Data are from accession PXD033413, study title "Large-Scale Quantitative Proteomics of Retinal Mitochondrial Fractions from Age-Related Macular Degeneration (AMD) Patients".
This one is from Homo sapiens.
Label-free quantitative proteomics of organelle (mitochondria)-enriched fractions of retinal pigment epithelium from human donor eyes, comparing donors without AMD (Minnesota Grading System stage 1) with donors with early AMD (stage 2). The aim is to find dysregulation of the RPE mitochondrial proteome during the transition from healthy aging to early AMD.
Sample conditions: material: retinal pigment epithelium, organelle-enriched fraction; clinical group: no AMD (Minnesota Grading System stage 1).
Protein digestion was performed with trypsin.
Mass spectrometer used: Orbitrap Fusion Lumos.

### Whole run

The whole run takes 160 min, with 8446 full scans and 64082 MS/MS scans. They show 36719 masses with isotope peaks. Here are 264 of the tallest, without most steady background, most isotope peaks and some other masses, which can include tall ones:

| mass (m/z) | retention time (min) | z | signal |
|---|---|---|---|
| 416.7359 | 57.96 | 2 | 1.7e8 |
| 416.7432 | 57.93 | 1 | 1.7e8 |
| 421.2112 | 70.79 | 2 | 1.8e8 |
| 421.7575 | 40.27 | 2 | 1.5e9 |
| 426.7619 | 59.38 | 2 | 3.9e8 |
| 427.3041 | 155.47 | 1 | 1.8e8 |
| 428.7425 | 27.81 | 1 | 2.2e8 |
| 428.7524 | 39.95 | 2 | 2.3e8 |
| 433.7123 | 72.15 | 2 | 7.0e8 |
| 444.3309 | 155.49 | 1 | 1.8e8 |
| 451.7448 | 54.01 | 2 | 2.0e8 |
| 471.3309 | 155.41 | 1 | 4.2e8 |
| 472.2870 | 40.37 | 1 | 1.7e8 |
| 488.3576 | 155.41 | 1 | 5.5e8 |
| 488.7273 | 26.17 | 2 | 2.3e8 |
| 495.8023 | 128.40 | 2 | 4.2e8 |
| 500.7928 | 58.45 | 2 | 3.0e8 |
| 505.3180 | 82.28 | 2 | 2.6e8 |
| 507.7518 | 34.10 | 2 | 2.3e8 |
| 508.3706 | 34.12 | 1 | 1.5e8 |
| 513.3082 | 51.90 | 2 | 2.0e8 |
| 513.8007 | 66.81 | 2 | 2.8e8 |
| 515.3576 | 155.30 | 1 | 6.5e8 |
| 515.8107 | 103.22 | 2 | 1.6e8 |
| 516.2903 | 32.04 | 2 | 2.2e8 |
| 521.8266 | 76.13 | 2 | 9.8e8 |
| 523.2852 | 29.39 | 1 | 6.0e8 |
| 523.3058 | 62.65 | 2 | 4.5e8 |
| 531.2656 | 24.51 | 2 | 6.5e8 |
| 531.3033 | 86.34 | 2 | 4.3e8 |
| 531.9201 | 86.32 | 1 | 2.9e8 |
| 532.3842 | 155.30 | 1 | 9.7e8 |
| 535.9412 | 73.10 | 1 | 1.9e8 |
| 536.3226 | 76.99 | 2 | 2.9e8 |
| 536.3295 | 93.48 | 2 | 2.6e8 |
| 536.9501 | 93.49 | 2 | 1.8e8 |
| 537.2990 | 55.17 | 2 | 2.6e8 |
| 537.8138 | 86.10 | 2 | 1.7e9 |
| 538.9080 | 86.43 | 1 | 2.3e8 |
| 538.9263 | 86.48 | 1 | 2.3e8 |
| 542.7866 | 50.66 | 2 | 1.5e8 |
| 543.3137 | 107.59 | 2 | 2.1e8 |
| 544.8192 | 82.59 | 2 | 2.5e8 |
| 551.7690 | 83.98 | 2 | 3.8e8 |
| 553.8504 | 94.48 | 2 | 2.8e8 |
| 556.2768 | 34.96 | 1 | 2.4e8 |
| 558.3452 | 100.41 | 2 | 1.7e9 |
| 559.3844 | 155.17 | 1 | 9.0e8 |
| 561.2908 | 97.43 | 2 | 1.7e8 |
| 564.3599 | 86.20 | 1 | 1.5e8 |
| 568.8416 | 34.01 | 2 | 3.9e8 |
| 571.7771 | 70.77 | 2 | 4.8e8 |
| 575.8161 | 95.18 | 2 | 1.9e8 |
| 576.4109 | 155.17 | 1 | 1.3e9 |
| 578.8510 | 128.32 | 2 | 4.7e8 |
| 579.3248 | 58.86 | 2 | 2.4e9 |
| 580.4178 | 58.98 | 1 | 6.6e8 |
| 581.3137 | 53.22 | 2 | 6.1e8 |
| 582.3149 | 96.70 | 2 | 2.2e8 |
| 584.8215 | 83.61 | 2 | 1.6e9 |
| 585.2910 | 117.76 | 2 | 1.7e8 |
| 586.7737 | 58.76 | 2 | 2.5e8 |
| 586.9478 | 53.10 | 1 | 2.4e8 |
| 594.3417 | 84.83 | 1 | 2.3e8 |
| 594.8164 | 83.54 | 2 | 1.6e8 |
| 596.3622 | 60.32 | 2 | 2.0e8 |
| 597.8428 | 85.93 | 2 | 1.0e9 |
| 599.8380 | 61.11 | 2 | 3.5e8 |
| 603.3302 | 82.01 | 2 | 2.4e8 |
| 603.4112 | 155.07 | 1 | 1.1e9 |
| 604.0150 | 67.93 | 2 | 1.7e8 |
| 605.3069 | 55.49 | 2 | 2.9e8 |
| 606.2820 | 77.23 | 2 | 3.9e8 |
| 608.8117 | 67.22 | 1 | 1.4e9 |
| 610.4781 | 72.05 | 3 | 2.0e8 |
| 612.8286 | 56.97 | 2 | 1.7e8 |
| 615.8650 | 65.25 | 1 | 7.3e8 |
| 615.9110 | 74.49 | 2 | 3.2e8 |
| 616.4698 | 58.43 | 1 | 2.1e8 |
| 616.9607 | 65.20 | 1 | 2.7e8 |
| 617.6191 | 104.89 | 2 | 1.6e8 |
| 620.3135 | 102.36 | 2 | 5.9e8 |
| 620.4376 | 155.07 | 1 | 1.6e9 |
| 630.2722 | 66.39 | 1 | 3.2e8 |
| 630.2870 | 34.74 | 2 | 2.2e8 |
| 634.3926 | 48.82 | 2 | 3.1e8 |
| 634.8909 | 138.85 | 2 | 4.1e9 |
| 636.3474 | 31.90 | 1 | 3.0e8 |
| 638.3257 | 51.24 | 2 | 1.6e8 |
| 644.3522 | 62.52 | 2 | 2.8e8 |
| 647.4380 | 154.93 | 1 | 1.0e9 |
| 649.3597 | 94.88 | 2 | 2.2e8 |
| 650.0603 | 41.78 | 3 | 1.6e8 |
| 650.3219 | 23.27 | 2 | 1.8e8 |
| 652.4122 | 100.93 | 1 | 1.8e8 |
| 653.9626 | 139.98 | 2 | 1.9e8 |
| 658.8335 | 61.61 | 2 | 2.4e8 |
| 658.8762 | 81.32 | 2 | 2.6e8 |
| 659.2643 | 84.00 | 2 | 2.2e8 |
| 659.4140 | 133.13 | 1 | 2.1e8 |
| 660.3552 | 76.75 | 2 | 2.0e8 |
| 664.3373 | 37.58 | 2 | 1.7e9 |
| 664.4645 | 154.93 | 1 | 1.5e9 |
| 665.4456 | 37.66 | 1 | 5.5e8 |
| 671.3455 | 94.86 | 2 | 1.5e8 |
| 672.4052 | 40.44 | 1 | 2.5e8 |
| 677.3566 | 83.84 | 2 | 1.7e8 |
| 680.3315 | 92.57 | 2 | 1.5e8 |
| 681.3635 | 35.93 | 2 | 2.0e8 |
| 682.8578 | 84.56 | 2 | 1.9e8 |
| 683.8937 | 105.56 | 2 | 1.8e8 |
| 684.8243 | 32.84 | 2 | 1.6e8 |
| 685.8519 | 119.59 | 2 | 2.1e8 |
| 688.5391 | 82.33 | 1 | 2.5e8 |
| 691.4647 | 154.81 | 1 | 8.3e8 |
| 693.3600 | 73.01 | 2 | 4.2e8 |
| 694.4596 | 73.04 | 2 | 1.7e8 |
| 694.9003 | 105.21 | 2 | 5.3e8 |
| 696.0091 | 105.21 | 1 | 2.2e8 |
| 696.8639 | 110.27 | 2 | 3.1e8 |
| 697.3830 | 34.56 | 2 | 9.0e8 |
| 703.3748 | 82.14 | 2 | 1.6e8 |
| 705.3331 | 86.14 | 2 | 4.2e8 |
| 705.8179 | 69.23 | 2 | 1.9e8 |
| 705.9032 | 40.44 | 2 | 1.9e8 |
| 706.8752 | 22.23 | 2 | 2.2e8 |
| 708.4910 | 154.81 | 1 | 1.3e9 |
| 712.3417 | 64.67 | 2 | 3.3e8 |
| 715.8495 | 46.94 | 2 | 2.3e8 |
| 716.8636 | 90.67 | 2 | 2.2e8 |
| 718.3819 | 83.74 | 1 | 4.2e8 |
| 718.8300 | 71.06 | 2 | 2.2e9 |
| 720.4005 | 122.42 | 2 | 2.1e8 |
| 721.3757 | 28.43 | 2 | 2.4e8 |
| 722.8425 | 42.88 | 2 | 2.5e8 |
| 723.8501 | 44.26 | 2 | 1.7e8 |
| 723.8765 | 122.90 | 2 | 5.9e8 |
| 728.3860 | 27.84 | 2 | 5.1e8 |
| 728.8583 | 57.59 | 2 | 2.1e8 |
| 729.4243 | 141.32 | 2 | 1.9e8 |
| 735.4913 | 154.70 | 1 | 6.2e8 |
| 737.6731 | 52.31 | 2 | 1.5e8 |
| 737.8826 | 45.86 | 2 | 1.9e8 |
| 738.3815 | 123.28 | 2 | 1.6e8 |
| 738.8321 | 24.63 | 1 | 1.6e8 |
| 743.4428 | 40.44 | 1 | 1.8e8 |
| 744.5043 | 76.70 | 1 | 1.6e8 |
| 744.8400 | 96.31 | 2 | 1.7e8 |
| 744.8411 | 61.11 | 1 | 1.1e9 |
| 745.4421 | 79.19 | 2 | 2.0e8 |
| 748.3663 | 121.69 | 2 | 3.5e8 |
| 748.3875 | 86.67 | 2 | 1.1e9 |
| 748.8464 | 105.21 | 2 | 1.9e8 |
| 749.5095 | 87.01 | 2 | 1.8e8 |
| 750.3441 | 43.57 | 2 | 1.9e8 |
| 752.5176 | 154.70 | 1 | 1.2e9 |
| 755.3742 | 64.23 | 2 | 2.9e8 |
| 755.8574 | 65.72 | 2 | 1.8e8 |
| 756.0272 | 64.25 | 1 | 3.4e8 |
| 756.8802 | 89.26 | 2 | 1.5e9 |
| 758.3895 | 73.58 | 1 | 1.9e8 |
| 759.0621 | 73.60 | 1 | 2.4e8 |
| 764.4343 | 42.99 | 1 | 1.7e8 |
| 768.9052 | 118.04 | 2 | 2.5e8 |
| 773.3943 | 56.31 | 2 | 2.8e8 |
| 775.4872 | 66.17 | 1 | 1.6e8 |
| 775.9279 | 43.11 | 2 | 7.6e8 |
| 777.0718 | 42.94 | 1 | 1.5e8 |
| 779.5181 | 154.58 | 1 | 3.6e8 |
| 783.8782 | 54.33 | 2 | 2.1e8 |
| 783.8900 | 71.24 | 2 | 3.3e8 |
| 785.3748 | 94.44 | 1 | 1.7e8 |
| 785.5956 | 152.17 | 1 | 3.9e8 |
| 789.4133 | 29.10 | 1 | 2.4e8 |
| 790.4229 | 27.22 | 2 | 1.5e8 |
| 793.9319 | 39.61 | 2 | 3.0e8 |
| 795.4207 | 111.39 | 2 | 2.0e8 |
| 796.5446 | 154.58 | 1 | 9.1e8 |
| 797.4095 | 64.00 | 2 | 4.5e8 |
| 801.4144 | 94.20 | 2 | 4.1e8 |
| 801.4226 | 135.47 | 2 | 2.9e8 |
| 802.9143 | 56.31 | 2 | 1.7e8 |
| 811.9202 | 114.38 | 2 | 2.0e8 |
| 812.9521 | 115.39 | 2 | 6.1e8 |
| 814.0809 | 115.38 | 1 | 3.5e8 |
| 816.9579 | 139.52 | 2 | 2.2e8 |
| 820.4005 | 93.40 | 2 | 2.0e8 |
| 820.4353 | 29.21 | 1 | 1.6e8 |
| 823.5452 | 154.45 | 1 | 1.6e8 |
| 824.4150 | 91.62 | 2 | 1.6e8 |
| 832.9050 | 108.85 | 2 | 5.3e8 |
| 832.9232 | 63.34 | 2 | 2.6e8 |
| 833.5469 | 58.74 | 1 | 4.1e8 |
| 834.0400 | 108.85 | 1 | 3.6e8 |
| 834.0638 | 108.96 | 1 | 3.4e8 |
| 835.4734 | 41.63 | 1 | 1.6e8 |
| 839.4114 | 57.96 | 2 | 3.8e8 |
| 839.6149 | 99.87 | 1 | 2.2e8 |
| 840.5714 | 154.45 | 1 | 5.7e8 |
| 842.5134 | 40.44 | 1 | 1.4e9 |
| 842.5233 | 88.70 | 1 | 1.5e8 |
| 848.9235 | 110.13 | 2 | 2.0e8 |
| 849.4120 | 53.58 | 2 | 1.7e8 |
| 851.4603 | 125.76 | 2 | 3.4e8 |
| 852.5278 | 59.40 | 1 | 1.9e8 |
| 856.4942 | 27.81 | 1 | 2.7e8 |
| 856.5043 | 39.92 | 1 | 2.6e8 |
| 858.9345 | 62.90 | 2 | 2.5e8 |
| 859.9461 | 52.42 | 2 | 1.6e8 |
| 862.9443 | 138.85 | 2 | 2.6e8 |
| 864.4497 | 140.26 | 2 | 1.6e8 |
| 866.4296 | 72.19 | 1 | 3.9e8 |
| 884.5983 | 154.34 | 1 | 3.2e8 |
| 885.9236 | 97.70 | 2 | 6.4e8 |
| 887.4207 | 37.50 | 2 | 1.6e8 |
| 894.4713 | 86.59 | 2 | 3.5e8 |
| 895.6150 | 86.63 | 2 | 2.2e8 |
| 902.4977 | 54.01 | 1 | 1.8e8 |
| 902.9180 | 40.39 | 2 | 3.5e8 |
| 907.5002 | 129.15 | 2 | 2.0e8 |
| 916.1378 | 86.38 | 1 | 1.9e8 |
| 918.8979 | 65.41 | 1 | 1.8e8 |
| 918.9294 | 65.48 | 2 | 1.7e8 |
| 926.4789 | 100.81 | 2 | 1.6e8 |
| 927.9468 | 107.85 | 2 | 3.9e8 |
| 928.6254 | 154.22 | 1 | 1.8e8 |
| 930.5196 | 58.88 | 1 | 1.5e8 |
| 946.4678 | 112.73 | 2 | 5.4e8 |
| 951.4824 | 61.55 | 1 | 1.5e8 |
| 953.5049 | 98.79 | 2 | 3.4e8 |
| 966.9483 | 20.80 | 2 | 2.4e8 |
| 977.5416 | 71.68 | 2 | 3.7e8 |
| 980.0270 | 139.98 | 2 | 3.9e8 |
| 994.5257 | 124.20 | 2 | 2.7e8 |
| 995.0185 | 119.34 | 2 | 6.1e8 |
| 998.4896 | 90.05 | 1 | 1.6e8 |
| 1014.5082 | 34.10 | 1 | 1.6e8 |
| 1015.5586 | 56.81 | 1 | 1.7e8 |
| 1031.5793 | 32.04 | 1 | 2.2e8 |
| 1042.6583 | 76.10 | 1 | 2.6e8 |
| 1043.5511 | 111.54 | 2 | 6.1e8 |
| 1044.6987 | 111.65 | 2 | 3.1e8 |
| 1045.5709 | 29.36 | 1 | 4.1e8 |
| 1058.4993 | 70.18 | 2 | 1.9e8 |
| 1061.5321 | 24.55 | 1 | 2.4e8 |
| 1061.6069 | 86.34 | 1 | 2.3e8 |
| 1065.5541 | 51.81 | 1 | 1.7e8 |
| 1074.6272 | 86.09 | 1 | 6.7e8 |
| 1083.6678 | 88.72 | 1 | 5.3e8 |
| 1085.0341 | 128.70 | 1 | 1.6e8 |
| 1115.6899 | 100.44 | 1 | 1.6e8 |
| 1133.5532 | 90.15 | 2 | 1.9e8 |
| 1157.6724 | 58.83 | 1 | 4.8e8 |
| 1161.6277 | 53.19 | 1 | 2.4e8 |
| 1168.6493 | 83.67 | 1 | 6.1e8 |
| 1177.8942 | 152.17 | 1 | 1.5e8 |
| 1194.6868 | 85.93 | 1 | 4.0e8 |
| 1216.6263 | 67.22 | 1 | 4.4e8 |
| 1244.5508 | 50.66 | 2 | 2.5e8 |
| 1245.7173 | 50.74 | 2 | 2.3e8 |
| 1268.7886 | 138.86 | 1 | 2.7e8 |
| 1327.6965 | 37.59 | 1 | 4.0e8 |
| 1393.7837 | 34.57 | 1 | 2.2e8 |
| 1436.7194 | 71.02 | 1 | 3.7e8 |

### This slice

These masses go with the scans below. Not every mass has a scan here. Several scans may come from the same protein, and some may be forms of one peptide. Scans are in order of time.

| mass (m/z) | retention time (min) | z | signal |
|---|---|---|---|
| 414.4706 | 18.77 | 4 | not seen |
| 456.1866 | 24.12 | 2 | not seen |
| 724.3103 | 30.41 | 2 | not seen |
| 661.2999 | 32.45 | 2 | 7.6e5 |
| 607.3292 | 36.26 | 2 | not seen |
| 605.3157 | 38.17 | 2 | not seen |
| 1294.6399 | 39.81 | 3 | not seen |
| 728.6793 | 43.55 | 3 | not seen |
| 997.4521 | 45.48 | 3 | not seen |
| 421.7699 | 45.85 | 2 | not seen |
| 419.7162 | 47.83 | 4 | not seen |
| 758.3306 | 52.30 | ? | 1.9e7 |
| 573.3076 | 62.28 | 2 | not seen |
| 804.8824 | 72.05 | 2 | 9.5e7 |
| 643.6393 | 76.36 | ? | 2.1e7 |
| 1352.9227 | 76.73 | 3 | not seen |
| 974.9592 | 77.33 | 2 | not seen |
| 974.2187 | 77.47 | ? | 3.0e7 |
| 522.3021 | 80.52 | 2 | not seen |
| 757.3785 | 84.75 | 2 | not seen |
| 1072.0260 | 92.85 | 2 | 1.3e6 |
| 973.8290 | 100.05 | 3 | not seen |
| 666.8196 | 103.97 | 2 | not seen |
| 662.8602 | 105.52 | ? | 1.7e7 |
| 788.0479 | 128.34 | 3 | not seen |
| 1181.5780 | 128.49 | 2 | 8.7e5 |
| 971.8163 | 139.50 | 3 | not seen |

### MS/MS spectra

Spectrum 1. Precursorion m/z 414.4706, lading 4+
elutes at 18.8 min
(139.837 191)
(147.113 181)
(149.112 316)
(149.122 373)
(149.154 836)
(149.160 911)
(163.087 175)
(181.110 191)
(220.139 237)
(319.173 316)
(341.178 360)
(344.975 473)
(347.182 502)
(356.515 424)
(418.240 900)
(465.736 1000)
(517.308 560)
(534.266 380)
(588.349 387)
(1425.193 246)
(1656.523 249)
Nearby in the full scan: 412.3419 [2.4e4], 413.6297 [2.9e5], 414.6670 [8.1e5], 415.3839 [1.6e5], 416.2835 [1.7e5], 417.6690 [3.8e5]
Annotation:
319.173  y3
418.240  y4
517.308  y5
588.349  y6
181.110  b4+++
465.736  b7++
534.266  b8++
356.515  b8+++
Suggested sequence: RRVEHHDHAVVSGR
ID confidence: 0.90
From: Apoptosis-inducing factor 1, mitochondrial (AIFM1, O95831)

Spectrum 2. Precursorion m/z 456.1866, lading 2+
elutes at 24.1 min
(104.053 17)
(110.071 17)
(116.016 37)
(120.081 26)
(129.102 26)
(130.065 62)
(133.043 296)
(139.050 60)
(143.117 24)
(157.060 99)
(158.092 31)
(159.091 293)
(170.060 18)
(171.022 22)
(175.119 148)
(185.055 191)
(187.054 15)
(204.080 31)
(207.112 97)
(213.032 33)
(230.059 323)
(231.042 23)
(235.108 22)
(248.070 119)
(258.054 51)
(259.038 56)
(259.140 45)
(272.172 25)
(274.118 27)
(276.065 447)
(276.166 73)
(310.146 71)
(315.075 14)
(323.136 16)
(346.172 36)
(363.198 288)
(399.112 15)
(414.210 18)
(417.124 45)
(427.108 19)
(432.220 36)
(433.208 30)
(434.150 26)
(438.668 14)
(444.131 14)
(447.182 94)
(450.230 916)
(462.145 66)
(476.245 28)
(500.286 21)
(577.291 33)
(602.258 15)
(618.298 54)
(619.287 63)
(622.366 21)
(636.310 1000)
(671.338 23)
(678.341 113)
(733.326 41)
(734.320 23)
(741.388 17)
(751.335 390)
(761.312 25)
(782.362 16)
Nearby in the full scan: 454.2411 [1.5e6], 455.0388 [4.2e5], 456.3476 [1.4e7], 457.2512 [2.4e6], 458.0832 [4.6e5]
Annotation:
175.119  y1
276.166  y2
363.198  y3
450.230  y4
636.310  y5
751.335  y6
276.065  b2
462.145  b3
158.092  y1-NH3
259.140  y2-NH3
346.172  y3-NH3
432.220  y4-H2O
433.208  y4-NH3
618.298  y5-H2O
619.287  y5-NH3
310.146  y5-NH3++
733.326  y6-H2O
258.054  b2-H2O
444.131  b3-H2O
133.043  a1
248.070  a2
434.150  a3
447.182  prec-H2O++
274.118  int. WS
159.091  imm. W
Suggested sequence: C(cam)DWSSTR
ID confidence: 0.99
From: Integrin alpha-V (ITGAV, P06756)

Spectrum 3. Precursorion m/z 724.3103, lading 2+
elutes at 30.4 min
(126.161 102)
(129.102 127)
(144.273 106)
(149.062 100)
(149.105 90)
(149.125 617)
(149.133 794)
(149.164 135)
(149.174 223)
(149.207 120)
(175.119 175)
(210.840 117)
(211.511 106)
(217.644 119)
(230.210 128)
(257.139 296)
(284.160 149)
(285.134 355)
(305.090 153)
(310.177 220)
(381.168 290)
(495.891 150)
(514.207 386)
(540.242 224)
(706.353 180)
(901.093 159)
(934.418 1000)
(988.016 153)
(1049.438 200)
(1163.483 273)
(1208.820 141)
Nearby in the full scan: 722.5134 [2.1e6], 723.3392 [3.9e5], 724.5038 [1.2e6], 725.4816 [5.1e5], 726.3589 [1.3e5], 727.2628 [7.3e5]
Annotation:
175.119  y1
934.418  y8
1049.438  y9
1163.483  y10
285.134  b2
514.207  b4
381.168  b3-H2O
257.139  a2
Suggested sequence: HFNDPGSPC(cam)FNR
ID confidence: 0.90
From: E3 ubiquitin-protein ligase RNF14 (RNF14, Q9UBS8)

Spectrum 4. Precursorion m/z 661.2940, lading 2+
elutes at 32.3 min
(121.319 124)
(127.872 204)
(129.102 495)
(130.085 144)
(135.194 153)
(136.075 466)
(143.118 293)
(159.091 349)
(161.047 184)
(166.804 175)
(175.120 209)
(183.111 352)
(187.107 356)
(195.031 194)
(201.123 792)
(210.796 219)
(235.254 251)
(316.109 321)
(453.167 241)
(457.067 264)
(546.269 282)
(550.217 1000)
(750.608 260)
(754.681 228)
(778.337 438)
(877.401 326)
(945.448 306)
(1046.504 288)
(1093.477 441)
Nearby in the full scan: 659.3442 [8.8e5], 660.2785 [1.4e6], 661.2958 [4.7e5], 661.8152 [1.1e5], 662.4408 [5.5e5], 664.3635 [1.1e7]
Annotation:
316.109  y2
453.167  y3
550.217  y4
778.337  y6
877.401  y7
1093.477  y9
201.123  a2
Suggested sequence: EVESVDLPHC(cam)H
ID confidence: 0.99
From: Serum paraoxonase/arylesterase 2 (PON2, Q15165)

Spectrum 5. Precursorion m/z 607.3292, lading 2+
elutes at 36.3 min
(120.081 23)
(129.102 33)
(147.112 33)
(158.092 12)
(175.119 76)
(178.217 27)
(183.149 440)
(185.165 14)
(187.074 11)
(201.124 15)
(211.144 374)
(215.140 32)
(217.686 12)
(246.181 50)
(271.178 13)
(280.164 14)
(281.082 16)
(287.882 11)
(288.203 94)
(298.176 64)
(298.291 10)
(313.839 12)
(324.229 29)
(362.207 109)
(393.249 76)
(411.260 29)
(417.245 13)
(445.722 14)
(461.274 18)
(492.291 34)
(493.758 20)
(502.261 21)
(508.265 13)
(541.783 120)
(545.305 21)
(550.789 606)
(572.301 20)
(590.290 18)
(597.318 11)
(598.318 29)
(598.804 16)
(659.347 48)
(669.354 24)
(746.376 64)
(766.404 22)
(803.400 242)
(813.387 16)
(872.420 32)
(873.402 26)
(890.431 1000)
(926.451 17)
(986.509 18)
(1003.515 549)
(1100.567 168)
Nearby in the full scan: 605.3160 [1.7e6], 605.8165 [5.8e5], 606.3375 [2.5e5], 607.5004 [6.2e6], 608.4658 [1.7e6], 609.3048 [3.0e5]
Annotation:
175.119  y1
288.203  y2
417.245  y3
545.305  y4
659.347  y5
746.376  y6
803.400  y7
890.431  y8
445.722  y8++
1003.515  y9
502.261  y9++
1100.567  y10
550.789  y10++
211.144  b2
324.229  b3
411.260  b4
669.354  b7
926.451  b9
158.092  y1-NH3
271.178  y2-NH3
872.420  y8-H2O
873.402  y8-NH3
541.783  y10-H2O++
393.249  b4-H2O
183.149  a2
201.124  int. LS
280.164  int. PLS-H2O
298.176  int. PLS
Suggested sequence: IPLSGSNQEIR
ID confidence: 0.99
From: Ermin (ERMN, Q8TAM6)

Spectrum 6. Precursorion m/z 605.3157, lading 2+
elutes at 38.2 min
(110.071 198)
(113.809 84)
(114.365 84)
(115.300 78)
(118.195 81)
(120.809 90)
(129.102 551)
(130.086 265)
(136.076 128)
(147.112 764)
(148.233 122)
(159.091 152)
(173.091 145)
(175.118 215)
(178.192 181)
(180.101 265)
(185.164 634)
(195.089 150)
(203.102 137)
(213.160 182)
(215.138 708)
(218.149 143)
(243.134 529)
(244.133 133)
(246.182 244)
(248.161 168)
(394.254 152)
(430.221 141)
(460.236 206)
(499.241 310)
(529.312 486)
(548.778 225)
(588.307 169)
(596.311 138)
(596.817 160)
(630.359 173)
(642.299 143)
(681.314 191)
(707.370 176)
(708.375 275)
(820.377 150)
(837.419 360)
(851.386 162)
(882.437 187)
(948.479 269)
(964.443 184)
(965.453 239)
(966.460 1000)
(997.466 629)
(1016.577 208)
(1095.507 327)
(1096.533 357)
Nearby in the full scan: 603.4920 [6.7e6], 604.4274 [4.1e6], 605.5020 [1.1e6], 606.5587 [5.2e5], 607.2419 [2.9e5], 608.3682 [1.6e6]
Annotation:
147.112  y1
246.182  y2
529.312  y4
630.359  y5
882.437  y7
997.466  y8
499.241  y8++
1096.533  y9
548.778  y9++
213.160  b2
681.314  b6
964.443  b8
129.102  y1-H2O
130.086  y1-NH3
185.164  a2
596.311  prec-H2O++
110.071  imm. H
159.091  imm. W
596.817  prec-H2O++ isotope
Suggested sequence: IVDDHTPWVK
ID confidence: 0.99
From: Putative lipid scramblase CLPTM1 (CLPTM1, O96005)

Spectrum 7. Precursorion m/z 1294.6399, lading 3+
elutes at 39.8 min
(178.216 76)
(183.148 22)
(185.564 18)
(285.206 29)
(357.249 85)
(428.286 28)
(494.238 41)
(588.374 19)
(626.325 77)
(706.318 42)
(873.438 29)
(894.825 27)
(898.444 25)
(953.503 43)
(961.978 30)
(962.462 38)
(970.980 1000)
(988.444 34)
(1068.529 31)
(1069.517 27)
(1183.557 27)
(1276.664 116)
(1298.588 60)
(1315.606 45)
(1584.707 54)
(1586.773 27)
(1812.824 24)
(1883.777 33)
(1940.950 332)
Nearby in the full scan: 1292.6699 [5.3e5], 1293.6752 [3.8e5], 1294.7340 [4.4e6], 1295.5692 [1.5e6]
Annotation: none made
Suggested sequence: unassigned

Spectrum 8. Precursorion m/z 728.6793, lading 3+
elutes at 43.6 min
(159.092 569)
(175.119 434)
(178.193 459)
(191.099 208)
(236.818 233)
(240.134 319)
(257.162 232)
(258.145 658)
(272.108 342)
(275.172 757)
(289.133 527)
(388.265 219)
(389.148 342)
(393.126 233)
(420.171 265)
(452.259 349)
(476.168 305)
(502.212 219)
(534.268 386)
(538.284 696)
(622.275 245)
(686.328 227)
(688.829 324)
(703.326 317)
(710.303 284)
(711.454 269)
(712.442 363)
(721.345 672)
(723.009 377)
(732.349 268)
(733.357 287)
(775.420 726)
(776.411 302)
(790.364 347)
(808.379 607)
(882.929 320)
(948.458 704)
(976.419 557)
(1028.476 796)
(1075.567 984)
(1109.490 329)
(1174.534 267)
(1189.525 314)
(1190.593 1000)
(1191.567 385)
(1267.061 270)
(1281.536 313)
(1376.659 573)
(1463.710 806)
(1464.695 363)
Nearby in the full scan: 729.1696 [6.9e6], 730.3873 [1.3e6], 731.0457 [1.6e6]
Annotation:
275.172  y2
534.268  y4
775.420  y6
452.259  y7++
1075.567  y9
538.284  y9++
1190.593  y10
1376.659  y11
688.829  y11++
1463.710  y12
732.349  y12++
882.929  y15++
948.458  y16++
1028.476  y17++
289.133  b2
420.171  b3
622.275  b5
721.345  b6
808.379  b7
1109.490  b9
1281.536  b11
257.162  y2-H2O
258.145  y2-NH3
272.108  b2-NH3
703.326  b6-H2O
790.364  b7-H2O
976.419  b8-H2O
723.009  prec-NH3+++
389.148  int. SWD
393.126  int. C(cam)MT
159.092  imm. W
Suggested sequence: KC(cam)MTTVSWDGDKLQC(cam)VQK
ID confidence: 0.99
From: Retinol-binding protein 1 (RBP1, P09455)

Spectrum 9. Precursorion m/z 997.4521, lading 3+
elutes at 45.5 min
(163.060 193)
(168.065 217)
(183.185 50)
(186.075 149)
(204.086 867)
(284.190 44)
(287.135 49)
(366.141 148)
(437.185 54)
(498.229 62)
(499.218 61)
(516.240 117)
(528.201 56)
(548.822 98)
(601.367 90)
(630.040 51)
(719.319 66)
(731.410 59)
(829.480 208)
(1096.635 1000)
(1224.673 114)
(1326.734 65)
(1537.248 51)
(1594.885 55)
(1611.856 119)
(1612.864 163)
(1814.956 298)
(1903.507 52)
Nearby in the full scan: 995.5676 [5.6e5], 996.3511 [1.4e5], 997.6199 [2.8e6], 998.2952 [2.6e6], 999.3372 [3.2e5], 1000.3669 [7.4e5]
Annotation:
601.367  y6
829.480  y8
1096.635  y11
548.822  y11++
287.135  b3
516.240  b5
498.229  b5-H2O
499.218  b5-NH3
168.065  ox HexNAc-2H2O
186.075  ox HexNAc-H2O
204.086  ox HexNAc
366.141  ox HexHexNAc
1611.856  Y0
1814.956  Y1
1612.864  Y0 isotope
Suggested sequence: AN(HexNAc2Hex6)TTQPGIVEGGQVLK
ID confidence: 0.90
From: Integrin alpha-V (ITGAV, P06756)

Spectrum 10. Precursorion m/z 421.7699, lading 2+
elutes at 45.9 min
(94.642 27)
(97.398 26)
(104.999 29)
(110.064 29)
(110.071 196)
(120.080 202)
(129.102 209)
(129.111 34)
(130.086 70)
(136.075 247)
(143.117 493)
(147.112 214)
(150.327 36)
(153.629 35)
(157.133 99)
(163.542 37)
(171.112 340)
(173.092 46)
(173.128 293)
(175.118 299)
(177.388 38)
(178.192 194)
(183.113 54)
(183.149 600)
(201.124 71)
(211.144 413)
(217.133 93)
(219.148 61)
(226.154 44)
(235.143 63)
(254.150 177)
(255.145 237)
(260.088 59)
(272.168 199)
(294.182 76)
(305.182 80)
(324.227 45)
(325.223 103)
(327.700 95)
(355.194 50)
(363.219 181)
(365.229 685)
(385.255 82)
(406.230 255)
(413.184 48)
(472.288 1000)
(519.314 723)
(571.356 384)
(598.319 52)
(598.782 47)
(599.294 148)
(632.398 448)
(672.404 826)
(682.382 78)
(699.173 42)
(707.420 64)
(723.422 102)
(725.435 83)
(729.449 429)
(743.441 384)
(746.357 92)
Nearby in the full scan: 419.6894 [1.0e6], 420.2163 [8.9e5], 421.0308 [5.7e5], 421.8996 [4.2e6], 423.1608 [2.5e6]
Annotation:
147.112  y1
305.182  y3
406.230  y4
519.314  y5
632.398  y6
729.449  y7
365.229  y7++
211.144  b2
324.227  b3
129.102  y1-H2O
130.086  y1-NH3
201.124  y2-NH3
183.149  a2
Suggested sequence: IPIITSAK
ID confidence: 0.99
From: Microfibrillar-associated protein 3-like (MFAP3L, O75121) (or a close relative)
Probably co-isolated: VATVSLPR [z=2] - b2 171.112, y1 175.118, y3 385.255, y4 472.288, y5 571.356, y6 672.404, y7 743.441

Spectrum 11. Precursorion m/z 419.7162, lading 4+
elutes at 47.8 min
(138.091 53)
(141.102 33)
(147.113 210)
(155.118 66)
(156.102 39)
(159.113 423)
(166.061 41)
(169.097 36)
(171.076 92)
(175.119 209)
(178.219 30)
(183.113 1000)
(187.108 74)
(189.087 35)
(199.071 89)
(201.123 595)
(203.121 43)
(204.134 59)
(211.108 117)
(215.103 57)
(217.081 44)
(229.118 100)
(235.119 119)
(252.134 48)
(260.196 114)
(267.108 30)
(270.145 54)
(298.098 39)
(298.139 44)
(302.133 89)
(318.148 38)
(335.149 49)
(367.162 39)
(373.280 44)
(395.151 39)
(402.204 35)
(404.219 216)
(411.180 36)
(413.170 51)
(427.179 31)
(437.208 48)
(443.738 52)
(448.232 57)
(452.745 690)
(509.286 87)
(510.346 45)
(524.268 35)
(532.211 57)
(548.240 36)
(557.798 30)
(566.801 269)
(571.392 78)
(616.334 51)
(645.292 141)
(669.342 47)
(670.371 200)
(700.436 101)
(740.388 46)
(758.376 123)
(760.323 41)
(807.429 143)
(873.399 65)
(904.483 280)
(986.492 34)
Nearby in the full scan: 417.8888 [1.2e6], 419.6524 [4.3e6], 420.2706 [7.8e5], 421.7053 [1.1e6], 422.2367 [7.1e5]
Relative to scan 4, the neutral mass is about 354.26 Da heavier. Moved by the same mass: that scan's y2 to 670.371 (y5 here), y3 to 807.429 (y6 here), y4 to 904.483 (y7 here).
Annotation:
147.113  y1
260.196  y2
373.280  y3
670.371  y5
807.429  y6
404.219  y6++
904.483  y7
452.745  y7++
509.286  y8++
566.801  y9++
616.334  y10++
229.118  b2
557.798  y9-H2O++
211.108  b2-H2O
427.179  b4-H2O
201.123  a2
159.113  int. SV-CO
169.097  int. SV-H2O
187.108  int. SV
189.087  int. ES-CO
199.071  int. ES-H2O
215.103  int. VD
217.081  int. ES
235.119  int. PH
298.098  int. HC(cam)
302.133  int. SVD
395.151  int. PHC(cam)
411.180  int. C(cam)HL
524.268  int. C(cam)HLI
532.211  int. PHC(cam)H
548.240  int. HC(cam)HL
645.292  int. PHC(cam)HL
758.376  int. PHC(cam)HLI
Suggested sequence: EVESVDLPHC(cam)HLIK
ID confidence: 0.99
From: Serum paraoxonase/arylesterase 2 (PON2, Q15165)

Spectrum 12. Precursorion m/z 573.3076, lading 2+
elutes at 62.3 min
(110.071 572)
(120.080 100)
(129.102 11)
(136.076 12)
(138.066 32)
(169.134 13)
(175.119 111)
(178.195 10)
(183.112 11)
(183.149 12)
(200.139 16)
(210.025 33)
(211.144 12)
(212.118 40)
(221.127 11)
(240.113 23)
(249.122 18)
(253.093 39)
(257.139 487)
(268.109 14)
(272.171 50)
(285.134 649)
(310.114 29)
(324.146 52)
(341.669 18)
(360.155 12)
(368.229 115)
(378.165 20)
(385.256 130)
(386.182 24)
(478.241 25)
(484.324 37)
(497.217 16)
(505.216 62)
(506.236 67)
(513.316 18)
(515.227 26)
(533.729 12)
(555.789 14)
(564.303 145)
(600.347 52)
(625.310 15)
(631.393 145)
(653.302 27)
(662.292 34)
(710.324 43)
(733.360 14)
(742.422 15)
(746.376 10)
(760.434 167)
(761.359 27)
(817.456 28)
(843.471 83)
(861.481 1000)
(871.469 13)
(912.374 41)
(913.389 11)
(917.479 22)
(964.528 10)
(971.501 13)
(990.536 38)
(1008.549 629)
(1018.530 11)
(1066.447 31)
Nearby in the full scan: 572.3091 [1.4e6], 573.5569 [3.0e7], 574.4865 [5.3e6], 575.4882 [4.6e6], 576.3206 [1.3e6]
Annotation:
175.119  y1
385.256  y3
484.324  y4
631.393  y5
760.434  y6
861.481  y7
1008.549  y8
285.134  b2
386.182  b3
515.227  b4
662.292  b5
761.359  b6
971.501  b8
368.229  y3-NH3
742.422  y6-H2O
843.471  y7-H2O
990.536  y8-H2O
497.217  b4-H2O
257.139  a2
564.303  prec-H2O++
183.149  int. PL-CO
211.144  int. PL
221.127  int. FT-CO
249.122  int. FT
360.155  int. FTE-H2O
378.165  int. FTE
110.071  imm. H
120.080  imm. F
Suggested sequence: HFTEFVPLR
ID confidence: 0.99
From: V-type proton ATPase catalytic subunit A (ATP6V1A, P38606)

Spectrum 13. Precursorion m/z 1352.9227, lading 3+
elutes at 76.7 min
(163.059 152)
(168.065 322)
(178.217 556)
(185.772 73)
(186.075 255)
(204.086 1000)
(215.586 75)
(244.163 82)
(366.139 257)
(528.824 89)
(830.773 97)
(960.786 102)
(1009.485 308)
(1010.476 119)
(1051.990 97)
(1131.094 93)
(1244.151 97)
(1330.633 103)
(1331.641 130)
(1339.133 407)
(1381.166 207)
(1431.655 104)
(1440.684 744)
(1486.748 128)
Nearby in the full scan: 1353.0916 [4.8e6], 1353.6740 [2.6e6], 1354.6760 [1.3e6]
Annotation: none made
Suggested sequence: unassigned

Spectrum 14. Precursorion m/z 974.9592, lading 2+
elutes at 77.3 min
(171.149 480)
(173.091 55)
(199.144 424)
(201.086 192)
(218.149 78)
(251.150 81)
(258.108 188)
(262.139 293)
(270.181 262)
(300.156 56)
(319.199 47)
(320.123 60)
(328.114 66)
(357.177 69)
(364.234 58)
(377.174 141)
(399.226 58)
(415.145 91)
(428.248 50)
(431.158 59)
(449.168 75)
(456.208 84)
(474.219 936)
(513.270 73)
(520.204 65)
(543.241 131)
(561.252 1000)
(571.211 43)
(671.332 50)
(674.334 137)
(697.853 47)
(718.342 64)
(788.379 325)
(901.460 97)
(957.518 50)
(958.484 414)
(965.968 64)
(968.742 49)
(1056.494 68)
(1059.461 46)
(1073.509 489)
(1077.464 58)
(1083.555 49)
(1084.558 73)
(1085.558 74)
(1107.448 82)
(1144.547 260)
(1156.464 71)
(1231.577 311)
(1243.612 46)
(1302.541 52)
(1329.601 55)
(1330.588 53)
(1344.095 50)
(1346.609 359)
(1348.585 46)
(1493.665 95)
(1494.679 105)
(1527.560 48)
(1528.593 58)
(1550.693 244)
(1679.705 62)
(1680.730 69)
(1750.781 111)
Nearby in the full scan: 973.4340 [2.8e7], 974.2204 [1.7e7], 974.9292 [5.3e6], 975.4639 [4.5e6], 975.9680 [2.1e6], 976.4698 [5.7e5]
Annotation:
262.139  y2
474.219  y4
561.252  y5
674.334  y6
788.379  y7
901.460  y8
958.484  y9
1073.509  y10
1144.547  y11
1231.577  y12
1346.609  y13
1493.665  y14
1550.693  y15
1750.781  y17
199.144  b2
270.181  b3
399.226  b4
718.342  b7
456.208  y4-H2O
543.241  y5-H2O
1056.494  y10-NH3
171.149  a2
173.091  int. AE-CO
201.086  int. AE
258.108  int. AEG
300.156  int. VAE
320.123  int. GFD
328.114  int. PDD
357.177  int. VAEG
415.145  int. SPDD
428.248  int. INIS
449.168  int. EGFD
1494.679  y14 isotope
Suggested sequence: VVAEGFDSAN(deam)GINISPDDK
ID confidence: 0.99
From: Serum paraoxonase/arylesterase 2 (PON2, Q15165)

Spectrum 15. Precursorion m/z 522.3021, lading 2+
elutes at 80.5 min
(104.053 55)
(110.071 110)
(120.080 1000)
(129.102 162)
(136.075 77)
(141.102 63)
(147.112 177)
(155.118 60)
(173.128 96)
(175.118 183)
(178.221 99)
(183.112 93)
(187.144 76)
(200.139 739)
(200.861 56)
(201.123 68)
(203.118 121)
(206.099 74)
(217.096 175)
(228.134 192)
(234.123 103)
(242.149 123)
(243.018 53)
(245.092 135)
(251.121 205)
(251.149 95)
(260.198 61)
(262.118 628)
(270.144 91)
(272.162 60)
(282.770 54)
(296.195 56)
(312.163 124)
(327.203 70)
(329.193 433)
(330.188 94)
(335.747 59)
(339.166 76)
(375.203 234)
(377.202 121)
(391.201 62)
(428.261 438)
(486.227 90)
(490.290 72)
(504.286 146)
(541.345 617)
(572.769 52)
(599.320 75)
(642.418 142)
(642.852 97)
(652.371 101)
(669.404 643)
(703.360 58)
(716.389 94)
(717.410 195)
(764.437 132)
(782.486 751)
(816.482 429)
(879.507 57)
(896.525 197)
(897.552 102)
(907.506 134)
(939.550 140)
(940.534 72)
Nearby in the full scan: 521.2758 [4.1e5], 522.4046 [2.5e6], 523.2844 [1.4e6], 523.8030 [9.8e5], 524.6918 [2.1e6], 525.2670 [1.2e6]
Annotation:
175.118  y1
329.193  y3
428.261  y4
541.345  y5
669.404  y6
782.486  y7
896.525  y8
262.118  b2
375.203  b3
312.163  y3-NH3
652.371  y6-NH3
879.507  y8-NH3
245.092  b2-NH3
599.320  b5-NH3
234.123  a2
200.139  int. NL-CO
228.134  int. NL
242.149  int. LQ
120.080  imm. F
Suggested sequence: FNLQLVGPR
ID confidence: 0.99
From: Cadherin-related family member 1 (CDHR1, Q96JP9)

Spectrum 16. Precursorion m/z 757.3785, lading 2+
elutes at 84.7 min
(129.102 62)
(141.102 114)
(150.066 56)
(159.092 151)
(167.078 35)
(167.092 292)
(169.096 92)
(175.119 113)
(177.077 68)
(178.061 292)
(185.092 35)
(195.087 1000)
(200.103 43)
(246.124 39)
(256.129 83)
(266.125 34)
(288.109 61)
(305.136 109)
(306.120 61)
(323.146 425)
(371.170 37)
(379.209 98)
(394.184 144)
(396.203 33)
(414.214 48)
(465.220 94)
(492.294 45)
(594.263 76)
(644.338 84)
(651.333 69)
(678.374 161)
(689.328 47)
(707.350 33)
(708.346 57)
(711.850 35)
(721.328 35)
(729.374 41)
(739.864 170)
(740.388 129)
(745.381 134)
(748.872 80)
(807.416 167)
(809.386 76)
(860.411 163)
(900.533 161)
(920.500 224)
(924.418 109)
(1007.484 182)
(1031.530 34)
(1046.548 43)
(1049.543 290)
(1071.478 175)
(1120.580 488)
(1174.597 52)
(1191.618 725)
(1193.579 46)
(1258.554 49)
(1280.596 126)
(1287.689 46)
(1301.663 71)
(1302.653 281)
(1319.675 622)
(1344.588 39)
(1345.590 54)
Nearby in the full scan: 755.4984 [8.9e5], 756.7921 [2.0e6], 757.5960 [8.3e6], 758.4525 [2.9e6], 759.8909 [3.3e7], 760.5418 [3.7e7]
Annotation:
175.119  y1
379.209  y3
492.294  y4
678.374  y5
807.416  y6
920.500  y7
1049.543  y8
1120.580  y9
1191.618  y10
1319.675  y11
195.087  b2
323.146  b3
394.184  b4
465.220  b5
594.263  b6
707.350  b7
1031.530  y8-H2O
1174.597  y10-NH3
1301.663  y11-H2O
1302.653  y11-NH3
651.333  y11-H2O++
177.077  b2-H2O
305.136  b3-H2O
306.120  b3-NH3
167.092  a2
748.872  prec-NH3++
200.103  int. QA
266.125  int. HQ
159.092  imm. W
Suggested sequence: GHQAAEIEWLGFR
ID confidence: 0.99
From: Ermin (ERMN, Q8TAM6)
Probably co-isolated: APSWFDTGLSEM(ox)R [z=2] - b2 169.096, b3 256.129, y7 809.386, y9 1071.478, y11 1344.588

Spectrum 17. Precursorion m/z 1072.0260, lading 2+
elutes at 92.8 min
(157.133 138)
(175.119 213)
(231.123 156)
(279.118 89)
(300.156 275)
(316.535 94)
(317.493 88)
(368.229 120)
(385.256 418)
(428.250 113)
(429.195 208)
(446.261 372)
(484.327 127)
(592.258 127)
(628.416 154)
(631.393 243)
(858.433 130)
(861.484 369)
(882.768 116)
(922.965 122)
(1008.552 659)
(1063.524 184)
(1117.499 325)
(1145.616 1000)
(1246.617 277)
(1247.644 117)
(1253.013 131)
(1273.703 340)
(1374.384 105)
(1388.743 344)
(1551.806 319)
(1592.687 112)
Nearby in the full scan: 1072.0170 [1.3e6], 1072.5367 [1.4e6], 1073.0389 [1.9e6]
Against scan 12, the neutral mass is about 997.44 Da heavier. Recurring here: scan 12's y1, y3, y4, y5, y7 and y8.
Annotation:
175.119  y1
385.256  y3
484.327  y4
631.393  y5
861.484  y7
1008.552  y8
1145.616  y9
1273.703  y10
1388.743  y11
1551.806  y12
300.156  b3
429.195  b4
592.258  b5
368.229  y3-NH3
1117.499  b9-H2O
157.133  a2
1063.524  prec-NH3++
Suggested sequence: ALDEYYDKHFTEFVPLR
ID confidence: 0.99
From: V-type proton ATPase catalytic subunit A (ATP6V1A, P38606)

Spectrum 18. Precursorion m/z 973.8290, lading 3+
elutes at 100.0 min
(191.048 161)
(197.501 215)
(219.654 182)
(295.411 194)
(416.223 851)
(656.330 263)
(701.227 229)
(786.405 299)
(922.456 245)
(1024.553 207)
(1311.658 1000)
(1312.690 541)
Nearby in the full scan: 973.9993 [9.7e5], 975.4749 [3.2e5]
Annotation:
416.223  y4
786.405  y8
1311.658  y14
656.330  y14++
1024.553  b11
Suggested sequence: VEGGSPTLGLLGGSPSAQPGTGNVEAGIPSGR
ID confidence: 0.60
From: Inositol-trisphosphate 3-kinase B (ITPKB, P27987), if the peptide is right

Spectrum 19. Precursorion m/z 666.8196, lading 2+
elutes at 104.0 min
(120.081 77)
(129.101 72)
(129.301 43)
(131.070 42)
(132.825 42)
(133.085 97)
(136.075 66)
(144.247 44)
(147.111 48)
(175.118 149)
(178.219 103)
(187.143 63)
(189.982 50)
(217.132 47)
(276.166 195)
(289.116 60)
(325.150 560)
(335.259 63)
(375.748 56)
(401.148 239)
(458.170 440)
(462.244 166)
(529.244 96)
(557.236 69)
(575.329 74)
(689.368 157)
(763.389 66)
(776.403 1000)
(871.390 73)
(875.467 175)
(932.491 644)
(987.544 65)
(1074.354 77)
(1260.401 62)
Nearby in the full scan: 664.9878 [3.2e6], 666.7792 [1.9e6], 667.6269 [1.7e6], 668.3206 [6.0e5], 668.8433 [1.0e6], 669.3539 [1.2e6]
Annotation:
175.118  y1
276.166  y2
462.244  y3
575.329  y4
689.368  y5
776.403  y6
875.467  y7
932.491  y8
401.148  b4
458.170  b5
557.236  b6
871.390  b9
529.244  a6
Suggested sequence: (pyro)-QTGMGVSNLWTR
ID confidence: 0.99
From: Organic anion transporter 3 (SLC22A8, Q8TCC7)

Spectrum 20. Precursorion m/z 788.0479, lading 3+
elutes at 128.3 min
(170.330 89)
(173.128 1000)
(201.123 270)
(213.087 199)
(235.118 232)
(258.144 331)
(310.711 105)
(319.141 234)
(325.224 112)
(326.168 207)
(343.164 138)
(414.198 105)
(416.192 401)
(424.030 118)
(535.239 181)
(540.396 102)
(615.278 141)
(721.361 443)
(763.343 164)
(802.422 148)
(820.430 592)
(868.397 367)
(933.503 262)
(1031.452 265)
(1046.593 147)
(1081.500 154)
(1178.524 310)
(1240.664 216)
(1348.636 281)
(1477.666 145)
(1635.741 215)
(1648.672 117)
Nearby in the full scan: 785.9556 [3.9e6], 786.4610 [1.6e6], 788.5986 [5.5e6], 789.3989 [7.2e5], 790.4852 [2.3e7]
Annotation:
319.141  y2
416.192  y3
868.397  y7
1031.452  y8
1178.524  y9
1348.636  y11
1477.666  y12
1635.741  y14
1081.500  y20++
201.123  b2
258.144  b3
535.239  y4-H2O
763.343  y6-H2O
173.128  a2
235.118  int. HP
Suggested sequence: TVGLGDAISAEGLFYSEVHPHY
ID confidence: 0.90
From: ADP-dependent glucokinase (ADPGK, Q9BRR6)

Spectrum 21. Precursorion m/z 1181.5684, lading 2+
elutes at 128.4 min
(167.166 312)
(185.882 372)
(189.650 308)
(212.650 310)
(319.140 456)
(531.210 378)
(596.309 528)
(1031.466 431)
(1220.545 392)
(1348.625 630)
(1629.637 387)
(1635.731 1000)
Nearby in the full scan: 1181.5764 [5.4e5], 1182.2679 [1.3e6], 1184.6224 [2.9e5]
The same neutral mass as scan 20, at another charge and at about the same time. Recurring here: that scan's y2, y8, y11 and y14.
Annotation:
319.140  y2
1031.466  y8
1348.625  y11
1635.731  y14
596.309  b7-H2O
Suggested sequence: TVGLGDAISAEGLFYSEVHPHY
ID confidence: 0.60
From: ADP-dependent glucokinase (ADPGK, Q9BRR6), if the peptide is right

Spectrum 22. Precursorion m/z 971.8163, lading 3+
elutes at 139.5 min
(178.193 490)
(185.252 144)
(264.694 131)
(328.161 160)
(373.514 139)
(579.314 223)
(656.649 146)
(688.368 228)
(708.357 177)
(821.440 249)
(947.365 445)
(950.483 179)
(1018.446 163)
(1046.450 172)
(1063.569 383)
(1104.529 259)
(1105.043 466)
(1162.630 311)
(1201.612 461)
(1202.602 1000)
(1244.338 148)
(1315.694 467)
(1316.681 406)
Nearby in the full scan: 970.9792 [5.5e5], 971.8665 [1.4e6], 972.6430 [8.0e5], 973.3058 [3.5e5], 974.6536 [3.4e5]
Annotation:
579.314  y5
708.357  y6
821.440  y7
950.483  y8
1063.569  y9
1162.630  y10
1104.529  y20++
688.368  b7-H2O
Suggested sequence: GTVTYIAPPGNYDTSDVVLELEFEGVK
ID confidence: 0.90
From: V-type proton ATPase catalytic subunit A (ATP6V1A, P38606)

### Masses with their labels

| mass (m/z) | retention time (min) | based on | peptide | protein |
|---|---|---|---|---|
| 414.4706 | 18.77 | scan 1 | RRVEHHDHAVVSGR | AIFM1 |
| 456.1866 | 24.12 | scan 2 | C(cam)DWSSTR | ITGAV |
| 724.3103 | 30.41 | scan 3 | HFNDPGSPC(cam)FNR | RNF14 |
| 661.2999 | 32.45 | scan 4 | EVESVDLPHC(cam)H | PON2 |
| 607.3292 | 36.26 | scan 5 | IPLSGSNQEIR | ERMN |
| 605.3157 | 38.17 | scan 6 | IVDDHTPWVK | CLPTM1 |
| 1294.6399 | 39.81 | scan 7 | no label | - |
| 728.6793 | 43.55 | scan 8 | KC(cam)MTTVSWDGDKLQC(cam)VQK | RBP1 |
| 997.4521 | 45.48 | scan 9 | AN(HexNAc2Hex6)TTQPGIVEGGQVLK | ITGAV |
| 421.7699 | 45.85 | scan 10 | IPIITSAK | MFAP3L (or a close relative) |
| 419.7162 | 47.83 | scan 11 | EVESVDLPHC(cam)HLIK | PON2 |
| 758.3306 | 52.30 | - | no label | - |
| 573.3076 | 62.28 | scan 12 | HFTEFVPLR | ATP6V1A |
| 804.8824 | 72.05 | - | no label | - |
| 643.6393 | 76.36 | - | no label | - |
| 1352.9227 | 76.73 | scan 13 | no label | - |
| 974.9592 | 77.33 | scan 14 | VVAEGFDSAN(deam)GINISPDDK | PON2 |
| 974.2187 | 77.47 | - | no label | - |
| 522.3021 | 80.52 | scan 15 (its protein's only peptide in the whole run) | FNLQLVGPR | CDHR1 (rests on one peptide) |
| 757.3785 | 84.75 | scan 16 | GHQAAEIEWLGFR | ERMN |
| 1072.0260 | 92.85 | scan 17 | ALDEYYDKHFTEFVPLR | ATP6V1A |
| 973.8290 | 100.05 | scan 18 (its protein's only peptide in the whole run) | VEGGSPTLGLLGGSPSAQPGTGNVEAGIPSGR (uncertain) | ITPKB, if the peptide is right (rests on one peptide) |
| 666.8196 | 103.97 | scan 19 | (pyro)-QTGMGVSNLWTR | SLC22A8 |
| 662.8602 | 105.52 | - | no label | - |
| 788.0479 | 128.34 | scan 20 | TVGLGDAISAEGLFYSEVHPHY | ADPGK |
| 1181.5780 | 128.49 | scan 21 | TVGLGDAISAEGLFYSEVHPHY (uncertain) | ADPGK, if the peptide is right |
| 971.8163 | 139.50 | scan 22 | GTVTYIAPPGNYDTSDVVLELEFEGVK | ATP6V1A |

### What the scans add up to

- Scans 2 and 9: 2 peptides of Integrin alpha-V (ITGAV, P06756). These scans cover residues 73-95 of its 1048 residues.
- Scans 4, 11 and 14: 3 peptides of Serum paraoxonase/arylesterase 2 (PON2, Q15165). These scans cover residues 33-46 and 214-232 of its 354 residues.
- Scans 5 and 16: 2 peptides of Ermin (ERMN, Q8TAM6). These scans cover residues 118-128 and 151-163 of its 284 residues.
- Scans 12, 17 and 22: 3 peptides of V-type proton ATPase catalytic subunit A (ATP6V1A, P38606). These scans cover residues 174-200 and 460-476 of its 617 residues.